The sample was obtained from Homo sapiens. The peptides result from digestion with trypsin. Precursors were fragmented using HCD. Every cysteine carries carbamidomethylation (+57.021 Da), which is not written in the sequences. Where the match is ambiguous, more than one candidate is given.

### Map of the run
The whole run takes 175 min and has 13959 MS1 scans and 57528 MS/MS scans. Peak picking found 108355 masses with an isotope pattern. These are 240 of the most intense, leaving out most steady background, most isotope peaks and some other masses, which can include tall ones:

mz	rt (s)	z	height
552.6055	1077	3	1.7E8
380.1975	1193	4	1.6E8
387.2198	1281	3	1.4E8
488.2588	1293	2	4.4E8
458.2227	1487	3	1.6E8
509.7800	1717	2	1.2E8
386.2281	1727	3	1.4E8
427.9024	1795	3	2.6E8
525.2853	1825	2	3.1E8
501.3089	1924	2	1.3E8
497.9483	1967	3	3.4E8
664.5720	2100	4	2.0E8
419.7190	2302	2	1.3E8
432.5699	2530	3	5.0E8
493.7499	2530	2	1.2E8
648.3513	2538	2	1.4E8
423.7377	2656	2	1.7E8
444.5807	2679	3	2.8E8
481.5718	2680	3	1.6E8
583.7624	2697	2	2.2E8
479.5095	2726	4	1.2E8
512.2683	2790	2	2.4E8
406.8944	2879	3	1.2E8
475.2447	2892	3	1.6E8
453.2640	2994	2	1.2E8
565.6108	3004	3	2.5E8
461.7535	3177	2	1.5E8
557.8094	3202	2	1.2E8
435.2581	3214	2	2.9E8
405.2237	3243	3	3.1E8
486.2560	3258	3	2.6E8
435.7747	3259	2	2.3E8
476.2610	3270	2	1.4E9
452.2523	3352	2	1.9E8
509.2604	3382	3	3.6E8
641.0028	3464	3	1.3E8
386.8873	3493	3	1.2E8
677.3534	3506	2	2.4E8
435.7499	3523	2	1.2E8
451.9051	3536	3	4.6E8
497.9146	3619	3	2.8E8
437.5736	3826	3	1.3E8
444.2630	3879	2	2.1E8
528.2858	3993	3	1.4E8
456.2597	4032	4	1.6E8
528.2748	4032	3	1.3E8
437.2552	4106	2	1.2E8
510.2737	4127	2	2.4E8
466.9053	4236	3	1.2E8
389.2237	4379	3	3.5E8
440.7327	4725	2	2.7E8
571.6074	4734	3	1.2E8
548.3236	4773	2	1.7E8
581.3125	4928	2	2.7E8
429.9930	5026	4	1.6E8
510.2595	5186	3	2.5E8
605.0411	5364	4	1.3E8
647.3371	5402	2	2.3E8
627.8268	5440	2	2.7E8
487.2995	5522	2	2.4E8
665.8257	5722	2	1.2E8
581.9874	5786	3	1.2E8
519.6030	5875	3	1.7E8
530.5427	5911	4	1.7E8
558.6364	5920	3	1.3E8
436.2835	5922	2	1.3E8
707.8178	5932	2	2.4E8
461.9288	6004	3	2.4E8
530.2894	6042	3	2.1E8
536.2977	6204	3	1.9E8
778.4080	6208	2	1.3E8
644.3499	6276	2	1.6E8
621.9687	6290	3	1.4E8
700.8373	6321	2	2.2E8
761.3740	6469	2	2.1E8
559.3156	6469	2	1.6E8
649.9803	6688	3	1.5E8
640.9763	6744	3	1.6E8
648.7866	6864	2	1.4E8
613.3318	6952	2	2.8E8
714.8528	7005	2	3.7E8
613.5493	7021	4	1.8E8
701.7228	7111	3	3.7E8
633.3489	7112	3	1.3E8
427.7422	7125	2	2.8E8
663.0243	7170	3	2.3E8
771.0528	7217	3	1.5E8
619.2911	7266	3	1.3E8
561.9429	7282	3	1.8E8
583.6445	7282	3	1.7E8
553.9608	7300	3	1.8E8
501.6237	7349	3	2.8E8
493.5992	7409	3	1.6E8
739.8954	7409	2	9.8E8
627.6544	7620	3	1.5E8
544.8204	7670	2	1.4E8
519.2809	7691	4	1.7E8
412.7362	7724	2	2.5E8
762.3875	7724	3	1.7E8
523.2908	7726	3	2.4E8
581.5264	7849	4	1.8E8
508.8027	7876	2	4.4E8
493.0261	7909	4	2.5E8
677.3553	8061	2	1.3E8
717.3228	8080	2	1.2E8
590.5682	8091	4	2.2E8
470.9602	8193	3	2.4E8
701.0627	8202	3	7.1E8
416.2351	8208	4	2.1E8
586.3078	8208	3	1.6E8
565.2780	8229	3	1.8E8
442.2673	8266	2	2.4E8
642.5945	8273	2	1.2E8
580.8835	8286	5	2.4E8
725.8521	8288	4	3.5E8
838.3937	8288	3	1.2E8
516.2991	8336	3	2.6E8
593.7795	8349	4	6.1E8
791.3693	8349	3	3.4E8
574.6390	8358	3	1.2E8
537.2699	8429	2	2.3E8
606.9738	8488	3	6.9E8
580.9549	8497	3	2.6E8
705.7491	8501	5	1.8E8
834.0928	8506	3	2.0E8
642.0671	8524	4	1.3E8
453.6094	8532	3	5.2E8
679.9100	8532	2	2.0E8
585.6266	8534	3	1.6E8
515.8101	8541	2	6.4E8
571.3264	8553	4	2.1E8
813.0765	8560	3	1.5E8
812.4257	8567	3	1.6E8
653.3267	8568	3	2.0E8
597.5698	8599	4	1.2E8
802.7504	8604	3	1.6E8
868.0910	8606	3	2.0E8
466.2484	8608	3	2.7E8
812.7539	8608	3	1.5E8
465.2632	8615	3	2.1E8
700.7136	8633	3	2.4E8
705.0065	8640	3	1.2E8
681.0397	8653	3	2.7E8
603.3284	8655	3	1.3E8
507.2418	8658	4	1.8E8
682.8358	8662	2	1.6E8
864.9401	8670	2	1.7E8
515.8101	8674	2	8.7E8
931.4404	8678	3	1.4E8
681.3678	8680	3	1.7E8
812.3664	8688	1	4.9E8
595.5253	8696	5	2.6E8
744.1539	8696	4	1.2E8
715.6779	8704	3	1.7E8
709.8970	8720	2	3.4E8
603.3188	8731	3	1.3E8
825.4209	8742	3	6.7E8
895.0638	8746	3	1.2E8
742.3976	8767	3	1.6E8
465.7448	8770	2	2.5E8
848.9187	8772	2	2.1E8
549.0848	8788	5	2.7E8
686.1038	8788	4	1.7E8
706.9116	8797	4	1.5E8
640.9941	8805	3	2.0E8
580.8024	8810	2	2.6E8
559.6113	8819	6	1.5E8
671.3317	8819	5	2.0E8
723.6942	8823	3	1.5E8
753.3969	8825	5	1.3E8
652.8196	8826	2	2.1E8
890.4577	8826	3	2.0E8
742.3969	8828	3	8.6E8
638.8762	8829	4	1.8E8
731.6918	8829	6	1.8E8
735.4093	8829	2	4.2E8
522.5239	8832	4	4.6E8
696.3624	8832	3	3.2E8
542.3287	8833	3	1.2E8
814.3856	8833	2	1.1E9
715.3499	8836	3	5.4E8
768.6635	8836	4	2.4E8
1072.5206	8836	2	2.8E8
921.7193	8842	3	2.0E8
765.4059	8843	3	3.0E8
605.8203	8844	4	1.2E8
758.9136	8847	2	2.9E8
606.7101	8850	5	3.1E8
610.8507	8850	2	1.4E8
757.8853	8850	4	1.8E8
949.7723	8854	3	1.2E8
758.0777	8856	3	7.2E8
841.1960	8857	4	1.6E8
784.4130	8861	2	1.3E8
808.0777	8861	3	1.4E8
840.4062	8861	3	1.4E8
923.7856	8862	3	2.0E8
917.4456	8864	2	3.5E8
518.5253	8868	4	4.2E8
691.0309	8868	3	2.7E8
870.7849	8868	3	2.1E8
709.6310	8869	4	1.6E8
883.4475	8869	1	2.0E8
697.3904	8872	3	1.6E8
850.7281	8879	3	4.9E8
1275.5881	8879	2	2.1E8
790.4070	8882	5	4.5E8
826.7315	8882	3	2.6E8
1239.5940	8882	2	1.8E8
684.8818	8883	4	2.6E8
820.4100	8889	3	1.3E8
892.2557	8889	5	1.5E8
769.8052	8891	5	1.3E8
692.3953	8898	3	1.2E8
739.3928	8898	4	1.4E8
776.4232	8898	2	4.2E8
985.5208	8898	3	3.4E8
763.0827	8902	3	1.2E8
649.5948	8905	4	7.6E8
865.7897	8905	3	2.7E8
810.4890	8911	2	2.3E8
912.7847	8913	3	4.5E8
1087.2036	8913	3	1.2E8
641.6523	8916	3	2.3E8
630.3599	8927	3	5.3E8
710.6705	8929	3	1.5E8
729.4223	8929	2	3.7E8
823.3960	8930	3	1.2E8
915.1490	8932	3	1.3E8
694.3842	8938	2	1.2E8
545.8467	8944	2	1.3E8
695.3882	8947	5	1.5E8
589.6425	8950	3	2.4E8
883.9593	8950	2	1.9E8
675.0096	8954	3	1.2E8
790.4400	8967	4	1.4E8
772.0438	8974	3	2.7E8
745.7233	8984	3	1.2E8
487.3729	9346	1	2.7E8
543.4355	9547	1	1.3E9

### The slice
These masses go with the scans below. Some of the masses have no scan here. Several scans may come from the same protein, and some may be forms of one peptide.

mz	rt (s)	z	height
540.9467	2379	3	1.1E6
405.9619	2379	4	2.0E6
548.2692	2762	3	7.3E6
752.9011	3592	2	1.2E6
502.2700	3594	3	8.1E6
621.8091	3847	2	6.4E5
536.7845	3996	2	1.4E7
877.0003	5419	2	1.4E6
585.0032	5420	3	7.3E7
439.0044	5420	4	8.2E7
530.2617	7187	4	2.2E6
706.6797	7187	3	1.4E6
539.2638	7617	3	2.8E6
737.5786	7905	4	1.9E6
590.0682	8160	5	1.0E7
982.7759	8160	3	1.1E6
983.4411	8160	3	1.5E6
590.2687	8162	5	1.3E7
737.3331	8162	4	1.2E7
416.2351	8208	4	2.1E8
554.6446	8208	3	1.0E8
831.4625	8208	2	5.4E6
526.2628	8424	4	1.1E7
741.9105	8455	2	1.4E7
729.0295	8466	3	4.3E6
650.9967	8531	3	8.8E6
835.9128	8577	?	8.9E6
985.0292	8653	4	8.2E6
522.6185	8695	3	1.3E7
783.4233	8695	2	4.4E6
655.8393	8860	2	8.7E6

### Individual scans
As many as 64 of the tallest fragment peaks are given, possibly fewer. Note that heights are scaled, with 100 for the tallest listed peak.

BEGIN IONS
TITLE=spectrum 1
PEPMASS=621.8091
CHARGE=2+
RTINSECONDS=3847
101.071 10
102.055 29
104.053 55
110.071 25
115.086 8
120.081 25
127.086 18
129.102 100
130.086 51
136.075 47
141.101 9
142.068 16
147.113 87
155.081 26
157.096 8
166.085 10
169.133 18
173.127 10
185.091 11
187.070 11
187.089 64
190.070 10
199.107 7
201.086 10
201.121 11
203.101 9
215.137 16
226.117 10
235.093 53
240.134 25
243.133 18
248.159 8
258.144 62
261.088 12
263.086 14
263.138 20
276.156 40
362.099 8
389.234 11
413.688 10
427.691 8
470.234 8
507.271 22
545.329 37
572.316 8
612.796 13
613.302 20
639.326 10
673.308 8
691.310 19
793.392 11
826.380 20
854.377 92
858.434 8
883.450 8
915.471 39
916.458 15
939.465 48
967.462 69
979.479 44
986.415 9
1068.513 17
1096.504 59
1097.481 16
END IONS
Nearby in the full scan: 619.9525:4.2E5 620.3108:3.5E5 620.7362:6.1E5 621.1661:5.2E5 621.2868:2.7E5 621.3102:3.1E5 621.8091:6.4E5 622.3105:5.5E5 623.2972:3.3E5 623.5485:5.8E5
Fragment matches: 147.11 is y1 | 276.16 is y2 | 389.23 is y3 | 639.33 is y5 | 507.27 is y8++ | 691.31 is b6 | 854.38 is b7 | 427.69 is b7++ | 967.46 is b8 | 1096.50 is b9 | 129.10 is y1-H2O | 130.09 is y1-NH3 | 258.14 is y2-H2O | 673.31 is b6-H2O | 826.38 is a7 | 939.47 is a8 | 1068.51 is a9 | 612.80 is p-H2O++ | 613.30 is p-NH3++ | 215.14 is int(IE-CO) | 243.13 is int(IE) | 102.06 is immonium E | 120.08 is immonium F | 136.08 is immonium Y
Best hit: NDRFASYIEK
Estimated confidence: 99%

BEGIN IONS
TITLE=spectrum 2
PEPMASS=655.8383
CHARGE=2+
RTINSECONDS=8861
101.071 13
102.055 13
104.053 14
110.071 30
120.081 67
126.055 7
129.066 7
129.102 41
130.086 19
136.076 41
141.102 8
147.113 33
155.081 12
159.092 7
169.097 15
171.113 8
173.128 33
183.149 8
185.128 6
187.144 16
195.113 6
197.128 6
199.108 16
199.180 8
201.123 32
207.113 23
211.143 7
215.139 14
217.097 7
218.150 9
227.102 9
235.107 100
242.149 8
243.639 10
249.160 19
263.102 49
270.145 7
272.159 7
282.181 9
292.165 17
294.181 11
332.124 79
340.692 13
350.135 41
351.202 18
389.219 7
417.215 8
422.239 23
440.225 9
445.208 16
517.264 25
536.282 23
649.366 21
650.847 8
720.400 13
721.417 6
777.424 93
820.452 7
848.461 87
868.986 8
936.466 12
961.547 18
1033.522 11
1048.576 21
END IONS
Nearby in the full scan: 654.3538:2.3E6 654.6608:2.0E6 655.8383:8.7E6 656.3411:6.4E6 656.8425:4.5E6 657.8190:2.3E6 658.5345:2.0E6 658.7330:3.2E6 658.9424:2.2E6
Fragment matches: 147.11 is y1 | 294.18 is y2 | 351.20 is y3 | 422.24 is y4 | 536.28 is y5 | 649.37 is y6 | 720.40 is y7 | 777.42 is y8 | 389.22 is y8++ | 848.46 is y9 | 961.55 is y10 | 1048.58 is y11 | 263.10 is b2 | 350.14 is b3 | 129.10 is y1-H2O | 130.09 is y1-NH3 | 332.12 is b3-H2O | 445.21 is b4-H2O | 235.11 is a2 | 101.07 is int(AG-CO) | 129.07 is int(AG) | 173.13 is int(SL-CO) | 185.13 is int(LA) | 201.12 is int(SL) | 242.15 is int(LAG) | 272.16 is int(SLA) | 120.08 is immonium F
Best hit: DFSLAGALNAGFK
Estimated confidence: 99%

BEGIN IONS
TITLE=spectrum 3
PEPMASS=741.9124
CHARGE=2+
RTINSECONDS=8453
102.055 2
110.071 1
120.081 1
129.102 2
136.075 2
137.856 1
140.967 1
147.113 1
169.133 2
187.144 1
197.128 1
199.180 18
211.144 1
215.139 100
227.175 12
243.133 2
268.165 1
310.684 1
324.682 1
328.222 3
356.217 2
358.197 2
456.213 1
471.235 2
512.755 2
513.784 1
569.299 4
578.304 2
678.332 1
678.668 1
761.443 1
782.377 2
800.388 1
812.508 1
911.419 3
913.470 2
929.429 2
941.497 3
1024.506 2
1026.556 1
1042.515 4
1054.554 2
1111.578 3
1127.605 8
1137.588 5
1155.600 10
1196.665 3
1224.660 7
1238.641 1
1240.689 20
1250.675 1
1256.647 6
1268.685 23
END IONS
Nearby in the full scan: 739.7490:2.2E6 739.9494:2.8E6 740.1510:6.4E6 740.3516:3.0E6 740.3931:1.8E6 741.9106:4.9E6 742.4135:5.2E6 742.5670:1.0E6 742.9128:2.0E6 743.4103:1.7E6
Fragment matches: 215.14 is y2 | 328.22 is y3 | 1127.61 is y10 | 1256.65 is y11 | 227.18 is b2 | 356.22 is b3 | 471.24 is b8++ | 1054.55 is b9 | 1155.60 is b10 | 578.30 is b10++ | 1268.69 is b11 | 197.13 is y2-H2O | 1238.64 is y11-H2O | 1137.59 is b10-H2O | 569.30 is b10-H2O++ | 1250.68 is b11-H2O | 199.18 is a2 | 1026.56 is a9 | 1240.69 is a11 | 211.14 is int(IP) | 243.13 is int(LE) | 102.06 is immonium E
Best hit: LLEGEENRITIPV
Estimated confidence: 99%

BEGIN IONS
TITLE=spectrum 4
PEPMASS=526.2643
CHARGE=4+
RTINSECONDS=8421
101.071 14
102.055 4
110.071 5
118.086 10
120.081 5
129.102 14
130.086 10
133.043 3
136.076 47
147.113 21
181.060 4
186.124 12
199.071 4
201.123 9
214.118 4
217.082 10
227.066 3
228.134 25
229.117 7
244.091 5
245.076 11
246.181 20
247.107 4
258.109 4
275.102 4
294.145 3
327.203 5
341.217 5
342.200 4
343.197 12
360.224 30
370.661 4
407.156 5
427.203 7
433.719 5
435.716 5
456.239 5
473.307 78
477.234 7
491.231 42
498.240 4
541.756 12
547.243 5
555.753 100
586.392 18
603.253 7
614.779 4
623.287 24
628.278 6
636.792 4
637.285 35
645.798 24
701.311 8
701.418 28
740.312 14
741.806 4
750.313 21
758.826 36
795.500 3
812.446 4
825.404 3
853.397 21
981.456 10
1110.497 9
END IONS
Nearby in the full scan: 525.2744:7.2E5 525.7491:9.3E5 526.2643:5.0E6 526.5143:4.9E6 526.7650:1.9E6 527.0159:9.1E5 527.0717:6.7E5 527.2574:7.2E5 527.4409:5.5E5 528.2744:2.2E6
Fragment matches: 147.11 is y1 | 246.18 is y2 | 360.22 is y3 | 473.31 is y4 | 586.39 is y5 | 701.42 is y6 | 245.08 is b2 | 603.25 is b5 | 740.31 is b6 | 370.66 is b6++ | 853.40 is b7 | 427.20 is b7++ | 981.46 is b8 | 491.23 is b8++ | 1110.50 is b9 | 555.75 is b9++ | 637.29 is b10++ | 701.31 is b11++ | 758.83 is b12++ | 129.10 is y1-H2O | 130.09 is y1-NH3 | 343.20 is y3-NH3 | 812.45 is y7-NH3 | 227.07 is b2-H2O | 547.24 is b9-NH3++ | 628.28 is b10-H2O++ | 750.31 is b12-NH3++ | 217.08 is a2 | 825.40 is a7 | 186.12 is int(NV-CO) | 201.12 is int(DL-CO) | 214.12 is int(NV) | 228.13 is int(LN) | 229.12 is int(DL) | 244.09 is int(QD) | 258.11 is int(QE) | 327.20 is int(LNV) | 341.22 is int(LLN) | 342.20 is int(DLL) | 407.16 is int(YQD) | 101.07 is immonium Q | 102.06 is immonium E | 110.07 is immonium H | 136.08 is immonium Y
Best hit: DEMARHLQEYQDLLNVK
Estimated confidence: 99%

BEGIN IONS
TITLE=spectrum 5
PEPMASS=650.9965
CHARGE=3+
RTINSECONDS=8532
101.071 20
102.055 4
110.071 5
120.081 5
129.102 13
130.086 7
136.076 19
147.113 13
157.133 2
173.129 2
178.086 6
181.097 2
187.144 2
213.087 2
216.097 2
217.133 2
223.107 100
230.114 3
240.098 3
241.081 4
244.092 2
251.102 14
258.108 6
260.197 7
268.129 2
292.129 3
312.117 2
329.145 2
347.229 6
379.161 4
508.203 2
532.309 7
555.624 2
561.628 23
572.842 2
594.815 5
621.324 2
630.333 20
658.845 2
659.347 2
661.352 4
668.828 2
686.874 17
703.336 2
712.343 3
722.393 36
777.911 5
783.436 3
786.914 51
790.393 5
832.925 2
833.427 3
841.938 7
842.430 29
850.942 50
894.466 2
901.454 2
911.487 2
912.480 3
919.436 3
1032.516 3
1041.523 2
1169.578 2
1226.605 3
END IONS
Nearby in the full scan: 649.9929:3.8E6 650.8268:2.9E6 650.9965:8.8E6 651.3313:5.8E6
Fragment matches: 147.11 is y1 | 260.20 is y2 | 347.23 is y3 | 532.31 is y5 | 661.35 is y6 | 790.39 is y7 | 919.44 is y8 | 1032.52 is y9 | 594.82 is y10++ | 630.33 is y11++ | 686.87 is y12++ | 722.39 is y13++ | 786.91 is y14++ | 850.94 is y15++ | 251.10 is b2 | 379.16 is b3 | 508.20 is b4 | 129.10 is y1-H2O | 130.09 is y1-NH3 | 621.32 is y11-H2O++ | 777.91 is y14-H2O++ | 841.94 is y15-H2O++ | 842.43 is y15-NH3++ | 901.45 is b8-H2O | 223.11 is a2 | 216.10 is int(QS) | 230.11 is int(QE-CO) | 240.10 is int(QE-H2O) | 258.11 is int(QE) | 292.13 is int(YQ) | 329.15 is int(QEA) | 101.07 is immonium Q | 102.06 is immonium E | 136.08 is immonium Y
Best hit: SYQEALARLEEEGQSLK
Estimated confidence: 99%

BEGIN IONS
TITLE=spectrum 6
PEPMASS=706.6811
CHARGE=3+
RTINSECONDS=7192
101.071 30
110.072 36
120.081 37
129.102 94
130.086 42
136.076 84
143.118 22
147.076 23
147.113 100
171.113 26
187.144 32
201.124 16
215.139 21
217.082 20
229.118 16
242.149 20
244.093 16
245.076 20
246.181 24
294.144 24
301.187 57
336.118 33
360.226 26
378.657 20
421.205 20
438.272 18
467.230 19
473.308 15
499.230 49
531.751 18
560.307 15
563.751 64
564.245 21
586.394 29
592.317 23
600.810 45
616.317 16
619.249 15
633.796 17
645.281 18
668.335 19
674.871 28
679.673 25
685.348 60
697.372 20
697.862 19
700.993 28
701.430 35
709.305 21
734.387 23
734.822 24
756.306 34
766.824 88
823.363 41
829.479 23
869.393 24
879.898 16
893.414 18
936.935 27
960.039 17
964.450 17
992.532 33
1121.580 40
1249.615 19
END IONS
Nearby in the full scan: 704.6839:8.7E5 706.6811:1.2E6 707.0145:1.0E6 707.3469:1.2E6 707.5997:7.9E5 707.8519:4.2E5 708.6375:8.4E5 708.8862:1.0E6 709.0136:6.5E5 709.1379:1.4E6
Relative to scan 4, this peptide measures about 15.99 Da heavier. Recurring here: that scan's b2, y1, y2, y3, y4, y5 and y6. Moved by the same mass, divided by the ion's charge: scan 4's b5 to 619.25, b6 to 756.31, b6++ to 378.66, b7 to 869.39, b8++ to 499.23.
Fragment matches: 147.11 is y1 | 246.18 is y2 | 360.23 is y3 | 473.31 is y4 | 586.39 is y5 | 701.43 is y6 | 829.48 is y7 | 992.53 is y8 | 1121.58 is y9 | 668.34 is y16+++ | 245.08 is b2 | 619.25 is b5 | 756.31 is b6 | 378.66 is b6++ | 869.39 is b7 | 499.23 is b8++ | 563.75 is b9++ | 645.28 is b10++ | 709.31 is b11++ | 766.82 is b12++ | 823.36 is b13++ | 879.90 is b14++ | 936.94 is b15++ | 129.10 is y1-H2O | 130.09 is y1-NH3 | 616.32 is y10-H2O++ | 217.08 is a2 | 685.35 is p-CH4SO+++ | 700.99 is p-NH3+++ | 201.12 is int(DL-CO) | 229.12 is int(DL) | 242.15 is int(LQ) | 244.09 is int(QD) | 101.07 is immonium Q | 110.07 is immonium H | 136.08 is immonium Y
Best hit: DEM(+15.99)ARHLQEYQDLLNVK
Estimated confidence: 99%

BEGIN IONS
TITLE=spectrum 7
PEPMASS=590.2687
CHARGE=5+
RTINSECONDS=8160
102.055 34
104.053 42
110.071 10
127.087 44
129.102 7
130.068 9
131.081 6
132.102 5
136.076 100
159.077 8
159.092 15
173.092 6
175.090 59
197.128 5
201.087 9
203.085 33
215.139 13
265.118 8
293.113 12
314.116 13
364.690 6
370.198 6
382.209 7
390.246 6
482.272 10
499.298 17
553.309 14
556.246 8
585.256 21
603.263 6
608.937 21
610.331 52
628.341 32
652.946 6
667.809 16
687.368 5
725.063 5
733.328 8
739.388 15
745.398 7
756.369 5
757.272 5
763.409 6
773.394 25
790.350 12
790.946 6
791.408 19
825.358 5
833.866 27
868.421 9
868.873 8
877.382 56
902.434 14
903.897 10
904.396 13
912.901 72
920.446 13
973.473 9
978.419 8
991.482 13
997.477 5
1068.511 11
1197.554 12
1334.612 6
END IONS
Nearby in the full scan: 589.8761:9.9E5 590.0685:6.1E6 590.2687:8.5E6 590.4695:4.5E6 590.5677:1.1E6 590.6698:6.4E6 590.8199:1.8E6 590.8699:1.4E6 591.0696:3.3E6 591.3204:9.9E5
Fragment matches: 390.25 is y3 | 553.31 is y4 | 739.39 is y5 | 370.20 is y5++ | 997.48 is y7 | 1068.51 is y8 | 1197.55 is y9 | 1334.61 is y10 | 667.81 is y10++ | 733.33 is y11++ | 790.35 is y12++ | 833.87 is y13++ | 556.25 is y13+++ | 877.38 is y14++ | 585.26 is y14+++ | 912.90 is y15++ | 608.94 is y15+++ | 978.42 is y16++ | 628.34 is b5 | 791.41 is b6 | 920.45 is b7 | 991.48 is b8 | 129.10 is y1-H2O | 825.36 is y13-NH3++ | 868.87 is y14-NH3++ | 903.90 is y15-H2O++ | 904.40 is y15-NH3++ | 382.21 is b3-NH3 | 482.27 is b4-H2O | 610.33 is b5-H2O | 773.39 is b6-H2O | 902.43 is b7-H2O | 973.47 is b8-H2O | 102.06 is a1 | 215.14 is a2 | 763.41 is a6 | 131.08 is int(AS-CO) | 159.08 is int(AS) | 173.09 is int(EA-CO) | 175.09 is int(AM-CO) | 201.09 is int(EA) | 203.09 is int(AM) | 265.12 is int(YE-CO) | 293.11 is int(YE) | 499.30 is int(IRTQ) | 104.05 is immonium M | 110.07 is immonium H | 136.08 is immonium Y | 159.09 is immonium W
Best hit: EIRTQYEAMASSNMHEAEEWYRSK selected as M+1
Estimated confidence: 99%

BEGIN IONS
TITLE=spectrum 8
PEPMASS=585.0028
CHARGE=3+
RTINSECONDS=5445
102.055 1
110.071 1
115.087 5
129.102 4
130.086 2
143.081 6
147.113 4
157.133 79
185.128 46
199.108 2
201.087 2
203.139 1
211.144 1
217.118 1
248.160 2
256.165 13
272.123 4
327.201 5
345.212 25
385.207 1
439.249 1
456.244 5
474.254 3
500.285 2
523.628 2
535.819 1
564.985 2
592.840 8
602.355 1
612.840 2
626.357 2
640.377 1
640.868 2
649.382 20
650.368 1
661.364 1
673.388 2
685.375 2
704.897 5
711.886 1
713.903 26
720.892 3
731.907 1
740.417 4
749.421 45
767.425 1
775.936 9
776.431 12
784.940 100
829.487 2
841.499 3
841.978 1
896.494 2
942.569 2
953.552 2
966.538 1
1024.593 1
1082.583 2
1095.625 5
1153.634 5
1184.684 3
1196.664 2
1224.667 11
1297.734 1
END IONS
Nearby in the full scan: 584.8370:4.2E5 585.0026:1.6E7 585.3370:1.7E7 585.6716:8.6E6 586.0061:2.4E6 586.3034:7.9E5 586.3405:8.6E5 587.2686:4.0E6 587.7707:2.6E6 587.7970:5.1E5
Fragment matches: 147.11 is y1 | 248.16 is y2 | 345.21 is y3 | 474.25 is y4 | 602.36 is y5 | 673.39 is y6 | 829.49 is y7 | 942.57 is y8 | 535.82 is y9++ | 592.84 is y10++ | 649.38 is y11++ | 713.90 is y12++ | 749.42 is y13++ | 784.94 is y14++ | 523.63 is y14+++ | 185.13 is b2 | 256.17 is b3 | 327.20 is b4 | 456.24 is b5 | 640.38 is b12++ | 704.90 is b13++ | 129.10 is y1-H2O | 130.09 is y1-NH3 | 640.87 is y11-NH3++ | 740.42 is y13-H2O++ | 775.94 is y14-H2O++ | 776.43 is y14-NH3++ | 157.13 is a2 | 115.09 is int(AA-CO) | 143.08 is int(AA) | 199.11 is int(PT) | 201.09 is int(AE) | 272.12 is int(AAE) | 385.21 is int(LAAE) | 102.06 is immonium E
Best hit: ALAAELNQLRAKEPTK
Estimated confidence: 99%

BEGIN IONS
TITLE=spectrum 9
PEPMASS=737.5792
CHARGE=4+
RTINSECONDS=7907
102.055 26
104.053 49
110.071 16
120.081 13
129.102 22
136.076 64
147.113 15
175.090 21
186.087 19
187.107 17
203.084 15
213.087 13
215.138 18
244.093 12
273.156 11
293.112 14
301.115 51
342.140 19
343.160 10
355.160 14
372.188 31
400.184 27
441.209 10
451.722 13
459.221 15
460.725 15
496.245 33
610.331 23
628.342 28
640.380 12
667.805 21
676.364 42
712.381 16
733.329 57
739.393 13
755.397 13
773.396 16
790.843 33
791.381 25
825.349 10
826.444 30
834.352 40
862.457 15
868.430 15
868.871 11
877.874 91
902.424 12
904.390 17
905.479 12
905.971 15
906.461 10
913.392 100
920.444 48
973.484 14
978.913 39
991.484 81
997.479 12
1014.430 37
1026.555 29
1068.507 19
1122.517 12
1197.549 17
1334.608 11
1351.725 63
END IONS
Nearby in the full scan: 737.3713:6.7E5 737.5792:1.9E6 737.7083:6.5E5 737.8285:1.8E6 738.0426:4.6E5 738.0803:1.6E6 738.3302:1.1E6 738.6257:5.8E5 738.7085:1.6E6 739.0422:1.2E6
Fragment matches: 147.11 is y1 | 739.39 is y5 | 868.43 is y6 | 997.48 is y7 | 1068.51 is y8 | 1197.55 is y9 | 1334.61 is y10 | 667.81 is y10++ | 733.33 is y11++ | 790.84 is y12++ | 834.35 is y13++ | 877.87 is y14++ | 913.39 is y15++ | 978.91 is y16++ | 1014.43 is y17++ | 628.34 is b5 | 920.44 is b7 | 460.73 is b7++ | 991.48 is b8 | 496.25 is b8++ | 1122.52 is b9 | 129.10 is y1-H2O | 825.35 is y13-H2O++ | 868.87 is y14-H2O++ | 904.39 is y15-H2O++ | 610.33 is b5-H2O | 773.40 is b6-H2O | 451.72 is b7-H2O++ | 102.06 is a1 | 215.14 is a2 | 175.09 is int(AM-CO) | 203.08 is int(AM) | 293.11 is int(YE) | 104.05 is immonium M | 110.07 is immonium H | 136.08 is immonium Y
Best hit: EIRTQYEAMASSN(+0.98)MHEAEEWYRSK
Estimated confidence: 99%

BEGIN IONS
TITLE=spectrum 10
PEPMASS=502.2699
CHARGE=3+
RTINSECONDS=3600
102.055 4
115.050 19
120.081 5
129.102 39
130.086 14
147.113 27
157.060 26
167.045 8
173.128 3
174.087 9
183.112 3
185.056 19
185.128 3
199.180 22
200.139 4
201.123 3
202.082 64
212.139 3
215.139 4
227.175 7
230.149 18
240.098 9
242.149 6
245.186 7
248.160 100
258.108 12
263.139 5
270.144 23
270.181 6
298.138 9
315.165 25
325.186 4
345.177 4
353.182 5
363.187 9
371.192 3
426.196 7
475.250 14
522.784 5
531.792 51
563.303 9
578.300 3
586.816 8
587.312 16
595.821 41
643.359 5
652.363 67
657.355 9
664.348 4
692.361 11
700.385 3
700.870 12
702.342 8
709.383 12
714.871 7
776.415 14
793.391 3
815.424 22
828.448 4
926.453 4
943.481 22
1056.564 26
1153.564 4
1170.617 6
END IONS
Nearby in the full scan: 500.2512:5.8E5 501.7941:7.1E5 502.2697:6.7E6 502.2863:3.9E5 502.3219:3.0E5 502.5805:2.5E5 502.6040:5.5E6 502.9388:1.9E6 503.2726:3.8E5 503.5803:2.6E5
Fragment matches: 147.11 is y1 | 248.16 is y2 | 363.19 is y3 | 563.30 is y5 | 664.35 is y6 | 793.39 is y7 | 475.25 is y8++ | 531.79 is y9++ | 595.82 is y10++ | 652.36 is y11++ | 709.38 is y12++ | 202.08 is b2 | 315.17 is b3 | 129.10 is y1-H2O | 130.09 is y1-NH3 | 230.15 is y2-H2O | 345.18 is y3-H2O | 522.78 is y9-H2O++ | 586.82 is y10-H2O++ | 587.31 is y10-NH3++ | 643.36 is y11-H2O++ | 700.39 is y12-H2O++ | 700.87 is y12-NH3++ | 185.06 is b2-NH3 | 298.14 is b3-NH3 | 426.20 is b4-NH3 | 174.09 is a2 | 173.13 is int(SL-CO) | 183.11 is int(SL-H2O) | 201.12 is int(SL) | 242.15 is int(LQ) | 102.06 is immonium E
Best hit: SNLQIRETSLDTK
Estimated confidence: 99%

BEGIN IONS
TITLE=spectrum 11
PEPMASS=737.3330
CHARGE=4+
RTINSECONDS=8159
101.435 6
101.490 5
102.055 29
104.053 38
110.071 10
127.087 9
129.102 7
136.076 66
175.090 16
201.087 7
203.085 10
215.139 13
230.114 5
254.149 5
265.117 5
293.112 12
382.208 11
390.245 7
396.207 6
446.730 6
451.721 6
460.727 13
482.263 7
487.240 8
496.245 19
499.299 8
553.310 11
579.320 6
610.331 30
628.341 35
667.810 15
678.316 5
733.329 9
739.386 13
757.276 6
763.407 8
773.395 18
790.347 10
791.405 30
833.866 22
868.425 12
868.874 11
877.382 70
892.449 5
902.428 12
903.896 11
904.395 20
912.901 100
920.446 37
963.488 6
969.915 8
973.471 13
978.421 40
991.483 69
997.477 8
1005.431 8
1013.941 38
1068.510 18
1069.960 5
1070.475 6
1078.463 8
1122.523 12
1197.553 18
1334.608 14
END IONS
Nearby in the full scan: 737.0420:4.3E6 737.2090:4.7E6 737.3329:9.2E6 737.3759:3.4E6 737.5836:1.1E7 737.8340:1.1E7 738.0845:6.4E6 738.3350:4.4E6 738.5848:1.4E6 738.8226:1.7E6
Relative to scan 9, the neutral mass is about 0.98 Da lighter. Recurring here: scan 9's y5, y6, y7, y8, y9, y10, y10++ and y11++. Moved by the same mass, divided by the ion's charge: that scan's y12++ to 790.35, y13++ to 833.87, y14++ to 877.38, y15++ to 912.90, y16++ to 978.42.
Fragment matches: 390.25 is y3 | 553.31 is y4 | 739.39 is y5 | 868.43 is y6 | 997.48 is y7 | 1068.51 is y8 | 1197.55 is y9 | 1334.61 is y10 | 667.81 is y10++ | 733.33 is y11++ | 790.35 is y12++ | 833.87 is y13++ | 877.38 is y14++ | 912.90 is y15++ | 978.42 is y16++ | 1013.94 is y17++ | 1078.46 is y18++ | 628.34 is b5 | 791.41 is b6 | 396.21 is b6++ | 920.45 is b7 | 460.73 is b7++ | 991.48 is b8 | 496.25 is b8++ | 1122.52 is b9 | 129.10 is y1-H2O | 868.87 is y14-NH3++ | 903.90 is y15-H2O++ | 904.40 is y15-NH3++ | 969.92 is y16-NH3++ | 1005.43 is y17-NH3++ | 382.21 is b3-NH3 | 610.33 is b5-H2O | 773.40 is b6-H2O | 902.43 is b7-H2O | 451.72 is b7-H2O++ | 973.47 is b8-H2O | 487.24 is b8-H2O++ | 102.06 is a1 | 215.14 is a2 | 763.41 is a6 | 892.45 is a7 | 963.49 is a8 | 175.09 is int(AM-CO) | 201.09 is int(EA) | 203.09 is int(AM) | 230.11 is int(TQ) | 265.12 is int(YE-CO) | 293.11 is int(YE) | 499.30 is int(IRTQ) | 104.05 is immonium M | 110.07 is immonium H | 136.08 is immonium Y
Best hit: EIRTQYEAMASSNMHEAEEWYRSK
Estimated confidence: 99%

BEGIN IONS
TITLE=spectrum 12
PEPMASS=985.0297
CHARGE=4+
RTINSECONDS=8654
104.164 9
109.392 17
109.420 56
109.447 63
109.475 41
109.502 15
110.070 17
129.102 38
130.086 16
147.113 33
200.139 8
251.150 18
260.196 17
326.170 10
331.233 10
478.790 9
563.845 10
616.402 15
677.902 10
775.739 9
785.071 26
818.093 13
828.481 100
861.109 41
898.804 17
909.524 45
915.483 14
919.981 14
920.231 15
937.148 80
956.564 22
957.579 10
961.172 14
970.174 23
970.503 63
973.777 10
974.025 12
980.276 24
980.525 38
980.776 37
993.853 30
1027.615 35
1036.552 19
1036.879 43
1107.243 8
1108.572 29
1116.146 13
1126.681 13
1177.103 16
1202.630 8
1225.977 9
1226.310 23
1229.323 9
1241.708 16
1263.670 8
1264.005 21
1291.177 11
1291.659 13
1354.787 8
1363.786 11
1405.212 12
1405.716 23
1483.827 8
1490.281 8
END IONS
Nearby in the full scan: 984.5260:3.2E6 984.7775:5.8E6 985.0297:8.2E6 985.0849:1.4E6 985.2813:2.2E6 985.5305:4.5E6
Fragment matches: 147.11 is y1 | 260.20 is y2 | 331.23 is y3 | 616.40 is y6 | 828.48 is y8 | 478.79 is y9++ | 1027.62 is y10 | 1126.68 is y11 | 563.85 is y11++ | 1241.71 is y12 | 1354.79 is y13 | 677.90 is y13++ | 1483.83 is y14 | 251.15 is b2 | 1108.57 is b18++ | 1177.10 is b19++ | 785.07 is b19+++ | 818.09 is b20+++ | 861.11 is b21+++ | 898.80 is b22+++ | 1405.21 is b23++ | 937.15 is b23+++ | 970.17 is b24+++ | 1490.28 is b25++ | 993.85 is b25+++ | 1036.55 is b26+++ | 1107.24 is b28+++ | 1225.98 is b32+++ | 1263.67 is b33+++ | 129.10 is y1-H2O | 130.09 is y1-NH3 | 980.28 is p-NH3++++ | 200.14 is int(AK) | 326.17 is int(PDL) | 110.07 is immonium H | 970.50 is b24+++ isotope | 980.53 is p-NH3++++ isotope | 980.78 is p-NH3++++ 2nd isotope | 1036.88 is b26+++ isotope | 1226.31 is b32+++ isotope | 1264.01 is b33+++ isotope | 1405.72 is b23++ isotope
Best hit: IHEEEVRELQEQLARQQVHVELDVAKPDLTAALK selected as M+2
Estimated confidence: 90%

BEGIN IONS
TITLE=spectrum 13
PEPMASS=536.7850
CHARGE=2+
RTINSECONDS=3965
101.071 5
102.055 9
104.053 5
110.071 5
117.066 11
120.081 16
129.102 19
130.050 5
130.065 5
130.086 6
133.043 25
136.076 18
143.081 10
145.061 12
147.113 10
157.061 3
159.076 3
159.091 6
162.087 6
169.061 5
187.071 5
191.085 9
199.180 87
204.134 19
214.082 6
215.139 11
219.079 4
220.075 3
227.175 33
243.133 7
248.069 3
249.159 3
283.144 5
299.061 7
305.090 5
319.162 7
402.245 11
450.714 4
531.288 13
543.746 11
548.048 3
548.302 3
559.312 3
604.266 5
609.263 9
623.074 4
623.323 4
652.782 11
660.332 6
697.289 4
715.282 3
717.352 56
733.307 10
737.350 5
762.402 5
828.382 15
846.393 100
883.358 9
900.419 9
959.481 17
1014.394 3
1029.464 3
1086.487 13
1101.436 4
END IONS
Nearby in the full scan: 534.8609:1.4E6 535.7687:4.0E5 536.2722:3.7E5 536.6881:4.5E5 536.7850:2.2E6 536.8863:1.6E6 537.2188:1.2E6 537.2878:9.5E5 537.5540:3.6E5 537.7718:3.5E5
Compared with scan 3, this peptide measures about 410.25 Da lighter. Recurring here: scan 3's b2. Shifted by that mass: scan 3's y10 to 717.35 (y6 here), y11 to 846.39 (y7 here).
Fragment matches: 402.25 is y3 | 531.29 is y4 | 660.33 is y5 | 717.35 is y6 | 846.39 is y7 | 959.48 is y8 | 227.18 is b2 | 828.38 is y7-H2O | 199.18 is a2 | 159.08 is int(EG-CO) | 169.06 is int(EG-H2O) | 187.07 is int(EG) | 215.14 is int(LE-CO) | 243.13 is int(LE) | 102.06 is immonium E
Best hit: LLEGEENRI
Estimated confidence: 99%

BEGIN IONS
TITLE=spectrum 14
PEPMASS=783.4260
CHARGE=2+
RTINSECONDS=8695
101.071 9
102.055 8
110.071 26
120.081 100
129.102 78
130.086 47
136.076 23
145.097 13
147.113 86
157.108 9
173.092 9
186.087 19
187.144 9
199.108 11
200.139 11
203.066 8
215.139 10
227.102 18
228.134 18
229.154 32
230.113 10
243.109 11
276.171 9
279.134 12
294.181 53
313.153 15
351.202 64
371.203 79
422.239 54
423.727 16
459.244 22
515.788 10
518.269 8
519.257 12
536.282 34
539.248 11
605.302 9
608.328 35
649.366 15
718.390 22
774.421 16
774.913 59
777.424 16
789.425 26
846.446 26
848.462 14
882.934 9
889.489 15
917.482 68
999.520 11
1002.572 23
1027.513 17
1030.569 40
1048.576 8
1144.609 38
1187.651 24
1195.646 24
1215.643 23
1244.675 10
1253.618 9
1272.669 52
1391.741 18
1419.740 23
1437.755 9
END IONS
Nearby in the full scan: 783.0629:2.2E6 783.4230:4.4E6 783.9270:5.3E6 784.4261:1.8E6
Relative to scan 2, the neutral mass is about 255.18 Da heavier. The peaks in common include that scan's y2, y3, y4, y5, y6, y8, y9 and y11. Moved by the same mass: scan 2's b2 to 518.27 (b4 here), b3 to 605.30 (b5 here).
Fragment matches: 147.11 is y1 | 294.18 is y2 | 351.20 is y3 | 422.24 is y4 | 536.28 is y5 | 649.37 is y6 | 777.42 is y8 | 848.46 is y9 | 1048.58 is y11 | 1195.65 is y12 | 371.20 is b3 | 518.27 is b4 | 605.30 is b5 | 718.39 is b6 | 789.43 is b7 | 846.45 is b8 | 423.73 is b8++ | 917.48 is b9 | 459.24 is b9++ | 1030.57 is b10 | 515.79 is b10++ | 1144.61 is b11 | 1215.64 is b12 | 608.33 is b12++ | 1272.67 is b13 | 1419.74 is b14 | 129.10 is y1-H2O | 130.09 is y1-NH3 | 276.17 is y2-H2O | 519.26 is y5-NH3 | 1391.74 is y14-H2O | 889.49 is a9 | 1002.57 is a10 | 1187.65 is a12 | 1244.68 is a13 | 774.42 is p-H2O++ | 774.91 is p-NH3++ | 186.09 is int(NA) | 200.14 is int(LN-CO) | 228.13 is int(LN) | 243.11 is int(NAG) | 120.08 is immonium F
Best hit: RVDFSLAGALNAGFK
Estimated confidence: 99%

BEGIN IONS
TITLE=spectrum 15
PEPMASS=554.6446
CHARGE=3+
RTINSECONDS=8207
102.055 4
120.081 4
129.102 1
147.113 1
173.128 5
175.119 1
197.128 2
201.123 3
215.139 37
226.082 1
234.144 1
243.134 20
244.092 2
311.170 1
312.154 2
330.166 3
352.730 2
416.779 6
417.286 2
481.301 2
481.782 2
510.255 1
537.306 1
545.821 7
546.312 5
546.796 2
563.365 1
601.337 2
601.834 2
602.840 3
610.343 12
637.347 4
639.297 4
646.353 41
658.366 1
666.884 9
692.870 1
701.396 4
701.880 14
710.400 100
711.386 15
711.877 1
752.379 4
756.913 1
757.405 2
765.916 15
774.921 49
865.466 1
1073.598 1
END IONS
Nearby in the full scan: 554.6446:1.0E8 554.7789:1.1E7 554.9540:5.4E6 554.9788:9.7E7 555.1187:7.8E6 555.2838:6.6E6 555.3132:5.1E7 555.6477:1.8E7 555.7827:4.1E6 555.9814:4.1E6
Fragment matches: 147.11 is y1 | 563.37 is y4 | 416.78 is y6++ | 481.30 is y7++ | 545.82 is y8++ | 610.34 is y9++ | 666.88 is y10++ | 710.40 is y11++ | 774.92 is y12++ | 243.13 is b2 | 330.17 is b3 | 129.10 is y1-H2O | 537.31 is y8-NH3++ | 601.34 is y9-H2O++ | 601.83 is y9-NH3++ | 658.37 is y10-NH3++ | 701.40 is y11-H2O++ | 701.88 is y11-NH3++ | 765.92 is y12-H2O++ | 312.15 is b3-H2O | 215.14 is a2 | 173.13 is int(SL-CO) | 201.12 is int(SL) | 102.06 is immonium E | 120.08 is immonium F
Best hit: IESLEEEIRFLRK
Estimated confidence: 99%

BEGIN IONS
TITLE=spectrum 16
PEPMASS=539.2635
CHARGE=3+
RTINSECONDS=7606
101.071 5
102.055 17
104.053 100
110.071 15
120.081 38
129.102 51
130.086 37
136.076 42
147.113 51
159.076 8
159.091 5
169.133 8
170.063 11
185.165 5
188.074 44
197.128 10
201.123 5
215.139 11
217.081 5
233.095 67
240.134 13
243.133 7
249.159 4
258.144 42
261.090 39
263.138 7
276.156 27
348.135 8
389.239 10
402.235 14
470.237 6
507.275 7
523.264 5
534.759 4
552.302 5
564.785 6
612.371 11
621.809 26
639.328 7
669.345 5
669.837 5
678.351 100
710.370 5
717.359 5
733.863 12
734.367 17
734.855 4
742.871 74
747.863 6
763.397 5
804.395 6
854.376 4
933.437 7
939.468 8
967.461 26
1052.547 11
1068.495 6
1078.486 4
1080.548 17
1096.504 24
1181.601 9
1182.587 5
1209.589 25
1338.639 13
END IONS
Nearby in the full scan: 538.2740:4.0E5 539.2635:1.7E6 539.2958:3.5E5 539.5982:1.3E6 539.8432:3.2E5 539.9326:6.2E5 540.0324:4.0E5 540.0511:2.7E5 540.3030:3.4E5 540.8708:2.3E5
Relative to scan 1, this peptide measures about 373.17 Da heavier. Shared peaks include scan 1's y1, y2, y3, y5 and y8++.
Fragment matches: 147.11 is y1 | 276.16 is y2 | 389.24 is y3 | 552.30 is y4 | 639.33 is y5 | 710.37 is y6 | 507.28 is y8++ | 564.79 is y9++ | 621.81 is y10++ | 678.35 is y11++ | 742.87 is y12++ | 261.09 is b2 | 129.10 is y1-H2O | 130.09 is y1-NH3 | 258.14 is y2-H2O | 669.35 is y11-H2O++ | 669.84 is y11-NH3++ | 733.86 is y12-H2O++ | 233.10 is a2 | 159.08 is int(AS) | 215.14 is int(EL-CO) | 243.13 is int(EL) | 102.06 is immonium E | 104.05 is immonium M | 120.08 is immonium F | 136.08 is immonium Y | 734.37 is y12-H2O++ isotope
Best hit: MELNDRFASYIEK
Estimated confidence: 99%

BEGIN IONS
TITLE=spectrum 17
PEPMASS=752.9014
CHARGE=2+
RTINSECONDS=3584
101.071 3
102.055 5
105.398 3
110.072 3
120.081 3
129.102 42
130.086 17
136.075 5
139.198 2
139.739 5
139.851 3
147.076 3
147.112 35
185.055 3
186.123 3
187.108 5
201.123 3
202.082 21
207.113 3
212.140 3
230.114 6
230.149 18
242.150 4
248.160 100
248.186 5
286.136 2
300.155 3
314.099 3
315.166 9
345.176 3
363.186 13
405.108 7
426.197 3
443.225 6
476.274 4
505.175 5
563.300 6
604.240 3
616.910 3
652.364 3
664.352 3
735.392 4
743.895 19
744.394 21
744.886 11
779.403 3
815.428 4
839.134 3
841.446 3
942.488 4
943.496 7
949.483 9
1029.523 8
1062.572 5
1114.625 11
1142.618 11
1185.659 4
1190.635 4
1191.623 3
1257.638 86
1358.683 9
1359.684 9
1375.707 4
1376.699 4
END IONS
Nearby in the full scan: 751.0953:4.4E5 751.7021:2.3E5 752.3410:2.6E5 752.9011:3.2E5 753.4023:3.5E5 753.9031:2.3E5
Same neutral mass as scan 10, at another charge and at about the same time. The peaks in common include that scan's b2, b3, y1, y2, y3, y5, y6 and y11++.
Fragment matches: 147.11 is y1 | 248.16 is y2 | 363.19 is y3 | 476.27 is y4 | 563.30 is y5 | 664.35 is y6 | 949.48 is y8 | 1062.57 is y9 | 1190.64 is y10 | 652.36 is y11++ | 202.08 is b2 | 315.17 is b3 | 443.23 is b4 | 841.45 is b7 | 942.49 is b8 | 1029.52 is b9 | 1142.62 is b10 | 1257.64 is b11 | 1358.68 is b12 | 129.10 is y1-H2O | 130.09 is y1-NH3 | 230.15 is y2-H2O | 345.18 is y3-H2O | 185.06 is b2-NH3 | 426.20 is b4-NH3 | 1114.63 is a10 | 743.90 is p-H2O++ | 744.39 is p-NH3++ | 201.12 is int(SL) | 242.15 is int(LQ) | 101.07 is immonium Q | 102.06 is immonium E | 1359.68 is b12 isotope
Best hit: SNLQIRETSLDTK
Estimated confidence: 99%

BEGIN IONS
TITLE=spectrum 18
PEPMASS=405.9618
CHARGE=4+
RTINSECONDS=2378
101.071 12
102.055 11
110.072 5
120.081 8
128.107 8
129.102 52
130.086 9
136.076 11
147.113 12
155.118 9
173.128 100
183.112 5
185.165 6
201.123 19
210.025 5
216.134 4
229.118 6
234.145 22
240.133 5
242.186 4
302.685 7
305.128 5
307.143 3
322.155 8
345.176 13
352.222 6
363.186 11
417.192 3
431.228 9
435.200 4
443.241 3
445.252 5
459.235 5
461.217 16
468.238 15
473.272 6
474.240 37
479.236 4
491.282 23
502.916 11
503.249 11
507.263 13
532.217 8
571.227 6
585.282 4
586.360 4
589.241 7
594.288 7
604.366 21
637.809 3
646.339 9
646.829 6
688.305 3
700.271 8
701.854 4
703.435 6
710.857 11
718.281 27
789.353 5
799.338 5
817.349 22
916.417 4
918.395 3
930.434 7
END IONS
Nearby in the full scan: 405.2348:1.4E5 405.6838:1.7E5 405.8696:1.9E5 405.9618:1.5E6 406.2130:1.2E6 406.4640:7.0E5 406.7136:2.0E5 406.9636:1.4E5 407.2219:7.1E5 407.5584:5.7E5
Fragment matches: 147.11 is y1 | 234.15 is y2 | 363.19 is y3 | 491.28 is y4 | 604.37 is y5 | 302.69 is y5++ | 703.44 is y6 | 352.22 is y6++ | 445.25 is y8++ | 646.34 is y11++ | 431.23 is y11+++ | 710.86 is y12++ | 474.24 is y12+++ | 507.26 is y13+++ | 201.12 is b2 | 789.35 is b7 | 918.40 is b8 | 129.10 is y1-H2O | 130.09 is y1-NH3 | 216.13 is y2-H2O | 345.18 is y3-H2O | 473.27 is y4-H2O | 586.36 is y5-H2O | 701.85 is y12-H2O++ | 183.11 is b2-H2O | 173.13 is a2 | 229.12 is int(VE) | 242.19 is int(IK) | 417.19 is int(EMR) | 532.22 is int(EMRD) | 102.06 is immonium E
Best hit: TVEMRDGEVIKESK
Estimated confidence: 99%

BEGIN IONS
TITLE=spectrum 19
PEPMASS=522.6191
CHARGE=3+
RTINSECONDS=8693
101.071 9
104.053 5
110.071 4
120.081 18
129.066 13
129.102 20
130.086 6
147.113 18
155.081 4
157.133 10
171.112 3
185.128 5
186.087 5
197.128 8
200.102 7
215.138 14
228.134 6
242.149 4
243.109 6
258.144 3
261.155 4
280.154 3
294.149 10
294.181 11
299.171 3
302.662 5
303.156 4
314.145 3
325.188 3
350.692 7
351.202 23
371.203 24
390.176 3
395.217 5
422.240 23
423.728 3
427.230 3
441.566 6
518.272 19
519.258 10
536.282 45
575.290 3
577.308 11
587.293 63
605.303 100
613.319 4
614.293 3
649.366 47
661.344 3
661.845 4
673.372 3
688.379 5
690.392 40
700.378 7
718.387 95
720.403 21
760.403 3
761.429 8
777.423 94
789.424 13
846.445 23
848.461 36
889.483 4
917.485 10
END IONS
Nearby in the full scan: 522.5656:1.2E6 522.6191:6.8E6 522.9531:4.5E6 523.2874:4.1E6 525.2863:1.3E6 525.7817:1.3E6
Same neutral mass as scan 14, at another charge and at about the same time. Recurring here: that scan's y1, y2, y3, y4, y5, y6, y8 and y9.
Fragment matches: 147.11 is y1 | 294.18 is y2 | 351.20 is y3 | 422.24 is y4 | 536.28 is y5 | 649.37 is y6 | 325.19 is y6++ | 720.40 is y7 | 777.42 is y8 | 848.46 is y9 | 371.20 is b3 | 518.27 is b4 | 605.30 is b5 | 303.16 is b5++ | 718.39 is b6 | 789.42 is b7 | 395.22 is b7++ | 846.45 is b8 | 423.73 is b8++ | 917.49 is b9 | 129.10 is y1-H2O | 130.09 is y1-NH3 | 519.26 is y5-NH3 | 760.40 is y8-NH3 | 120.08 is b2-NH3++ | 587.29 is b5-H2O | 294.15 is b5-H2O++ | 700.38 is b6-H2O | 350.69 is b6-H2O++ | 577.31 is a5 | 690.39 is a6 | 761.43 is a7 | 889.48 is a9 | 101.07 is int(AG-CO) | 129.07 is int(AG) | 157.13 is int(LA-CO) | 185.13 is int(LA) | 186.09 is int(NA) | 200.10 is int(AGA) | 228.13 is int(LN) | 242.15 is int(LAG) | 243.11 is int(NAG) | 299.17 is int(ALN) | 390.18 is int(NAGF)
Best hit: RVDFSLAGALNAGFK
Estimated confidence: 99%

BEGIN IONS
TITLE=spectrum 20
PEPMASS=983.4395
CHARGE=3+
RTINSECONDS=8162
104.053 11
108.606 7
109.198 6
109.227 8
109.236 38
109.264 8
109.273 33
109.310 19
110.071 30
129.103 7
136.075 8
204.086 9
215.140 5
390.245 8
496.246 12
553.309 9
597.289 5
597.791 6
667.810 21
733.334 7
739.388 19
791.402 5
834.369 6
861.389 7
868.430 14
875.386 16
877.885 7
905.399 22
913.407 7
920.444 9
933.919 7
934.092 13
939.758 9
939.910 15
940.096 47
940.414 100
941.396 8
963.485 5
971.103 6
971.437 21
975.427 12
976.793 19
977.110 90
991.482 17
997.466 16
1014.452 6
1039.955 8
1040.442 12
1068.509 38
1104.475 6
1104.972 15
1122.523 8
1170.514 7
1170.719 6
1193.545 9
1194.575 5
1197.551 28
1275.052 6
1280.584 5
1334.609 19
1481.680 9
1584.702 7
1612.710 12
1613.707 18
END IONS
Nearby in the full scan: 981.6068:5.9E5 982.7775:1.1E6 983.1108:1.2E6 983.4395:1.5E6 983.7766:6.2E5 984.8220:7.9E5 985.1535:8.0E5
Fragment matches: 390.25 is y3 | 553.31 is y4 | 739.39 is y5 | 868.43 is y6 | 997.47 is y7 | 1068.51 is y8 | 1197.55 is y9 | 1334.61 is y10 | 667.81 is y10++ | 733.33 is y11++ | 939.76 is y23+++ | 791.40 is b6 | 920.44 is b7 | 991.48 is b8 | 496.25 is b8++ | 1122.52 is b9 | 597.29 is b10++ | 1280.58 is b11 | 1481.68 is b13 | 1612.71 is b14 | 875.39 is b15++ | 939.91 is b16++ | 975.43 is b17++ | 1039.96 is b18++ | 1104.48 is b19++ | 129.10 is y1-H2O | 215.14 is a2 | 963.49 is a8 | 977.11 is p-NH3+++ | 104.05 is immonium M | 110.07 is immonium H | 136.08 is immonium Y | 597.79 is b10++ isotope | 940.10 is y23+++ isotope | 940.41 is b16++ isotope | 1104.97 is b19++ isotope | 1613.71 is b14 isotope
Best hit: EIRTQYEAMASSNMHEAEEWYRSK selected as M+2
Estimated confidence: 85%
Close rivals: EIRTQYEAMASSN(+0.98)MHEAEEWYRSK selected as M+1 - 10%

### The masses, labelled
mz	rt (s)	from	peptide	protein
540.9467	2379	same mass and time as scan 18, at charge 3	TVEMRDGEVIKESK	GFAP
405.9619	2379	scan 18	TVEMRDGEVIKESK	GFAP
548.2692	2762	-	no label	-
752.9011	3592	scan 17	SNLQIRETSLDTK	GFAP
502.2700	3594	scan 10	SNLQIRETSLDTK	GFAP
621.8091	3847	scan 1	NDRFASYIEK	GFAP
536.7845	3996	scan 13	LLEGEENRI	GFAP
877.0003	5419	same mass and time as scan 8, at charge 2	ALAAELNQLRAKEPTK	GFAP
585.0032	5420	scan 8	ALAAELNQLRAKEPTK	GFAP
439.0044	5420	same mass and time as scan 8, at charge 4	ALAAELNQLRAKEPTK	GFAP
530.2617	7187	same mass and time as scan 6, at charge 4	DEM(+15.99)ARHLQEYQDLLNVK	GFAP
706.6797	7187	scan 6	DEM(+15.99)ARHLQEYQDLLNVK	GFAP
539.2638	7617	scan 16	MELNDRFASYIEK	GFAP
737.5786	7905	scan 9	EIRTQYEAMASSN(+0.98)MHEAEEWYRSK	GFAP
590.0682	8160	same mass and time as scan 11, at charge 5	EIRTQYEAMASSNMHEAEEWYRSK	GFAP
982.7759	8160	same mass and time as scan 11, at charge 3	EIRTQYEAMASSNMHEAEEWYRSK	GFAP
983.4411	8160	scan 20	EIRTQYEAMASSNMHEAEEWYRSK selected as M+2	GFAP
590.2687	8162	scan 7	EIRTQYEAMASSNMHEAEEWYRSK selected as M+1	GFAP
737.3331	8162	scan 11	EIRTQYEAMASSNMHEAEEWYRSK	GFAP
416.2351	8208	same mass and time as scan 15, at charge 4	IESLEEEIRFLRK	GFAP
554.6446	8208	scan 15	IESLEEEIRFLRK	GFAP
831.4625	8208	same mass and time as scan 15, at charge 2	IESLEEEIRFLRK	GFAP
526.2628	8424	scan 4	DEMARHLQEYQDLLNVK	GFAP
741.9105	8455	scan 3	LLEGEENRITIPV	GFAP
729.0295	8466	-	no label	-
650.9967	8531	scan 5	SYQEALARLEEEGQSLK	GFAP
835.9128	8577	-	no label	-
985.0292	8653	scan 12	IHEEEVRELQEQLARQQVHVELDVAKPDLTAALK selected as M+2	GFAP
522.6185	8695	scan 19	RVDFSLAGALNAGFK	GFAP
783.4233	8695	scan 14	RVDFSLAGALNAGFK	GFAP
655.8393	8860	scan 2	DFSLAGALNAGFK	GFAP

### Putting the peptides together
- Scans 1, 2, 3, 4, 5, 6, 7, 8, 9, 10, 11, 12, 13, 14, 15, 16, 17, 18, 19 and 20: 14 peptides of Glial fibrillary acidic protein (GFAP, P14136). These scans cover residues 49-63, 74-86, 96-111, 190-260, 323-356, 369-381, 385-397 and 412-425 of its 432 residues.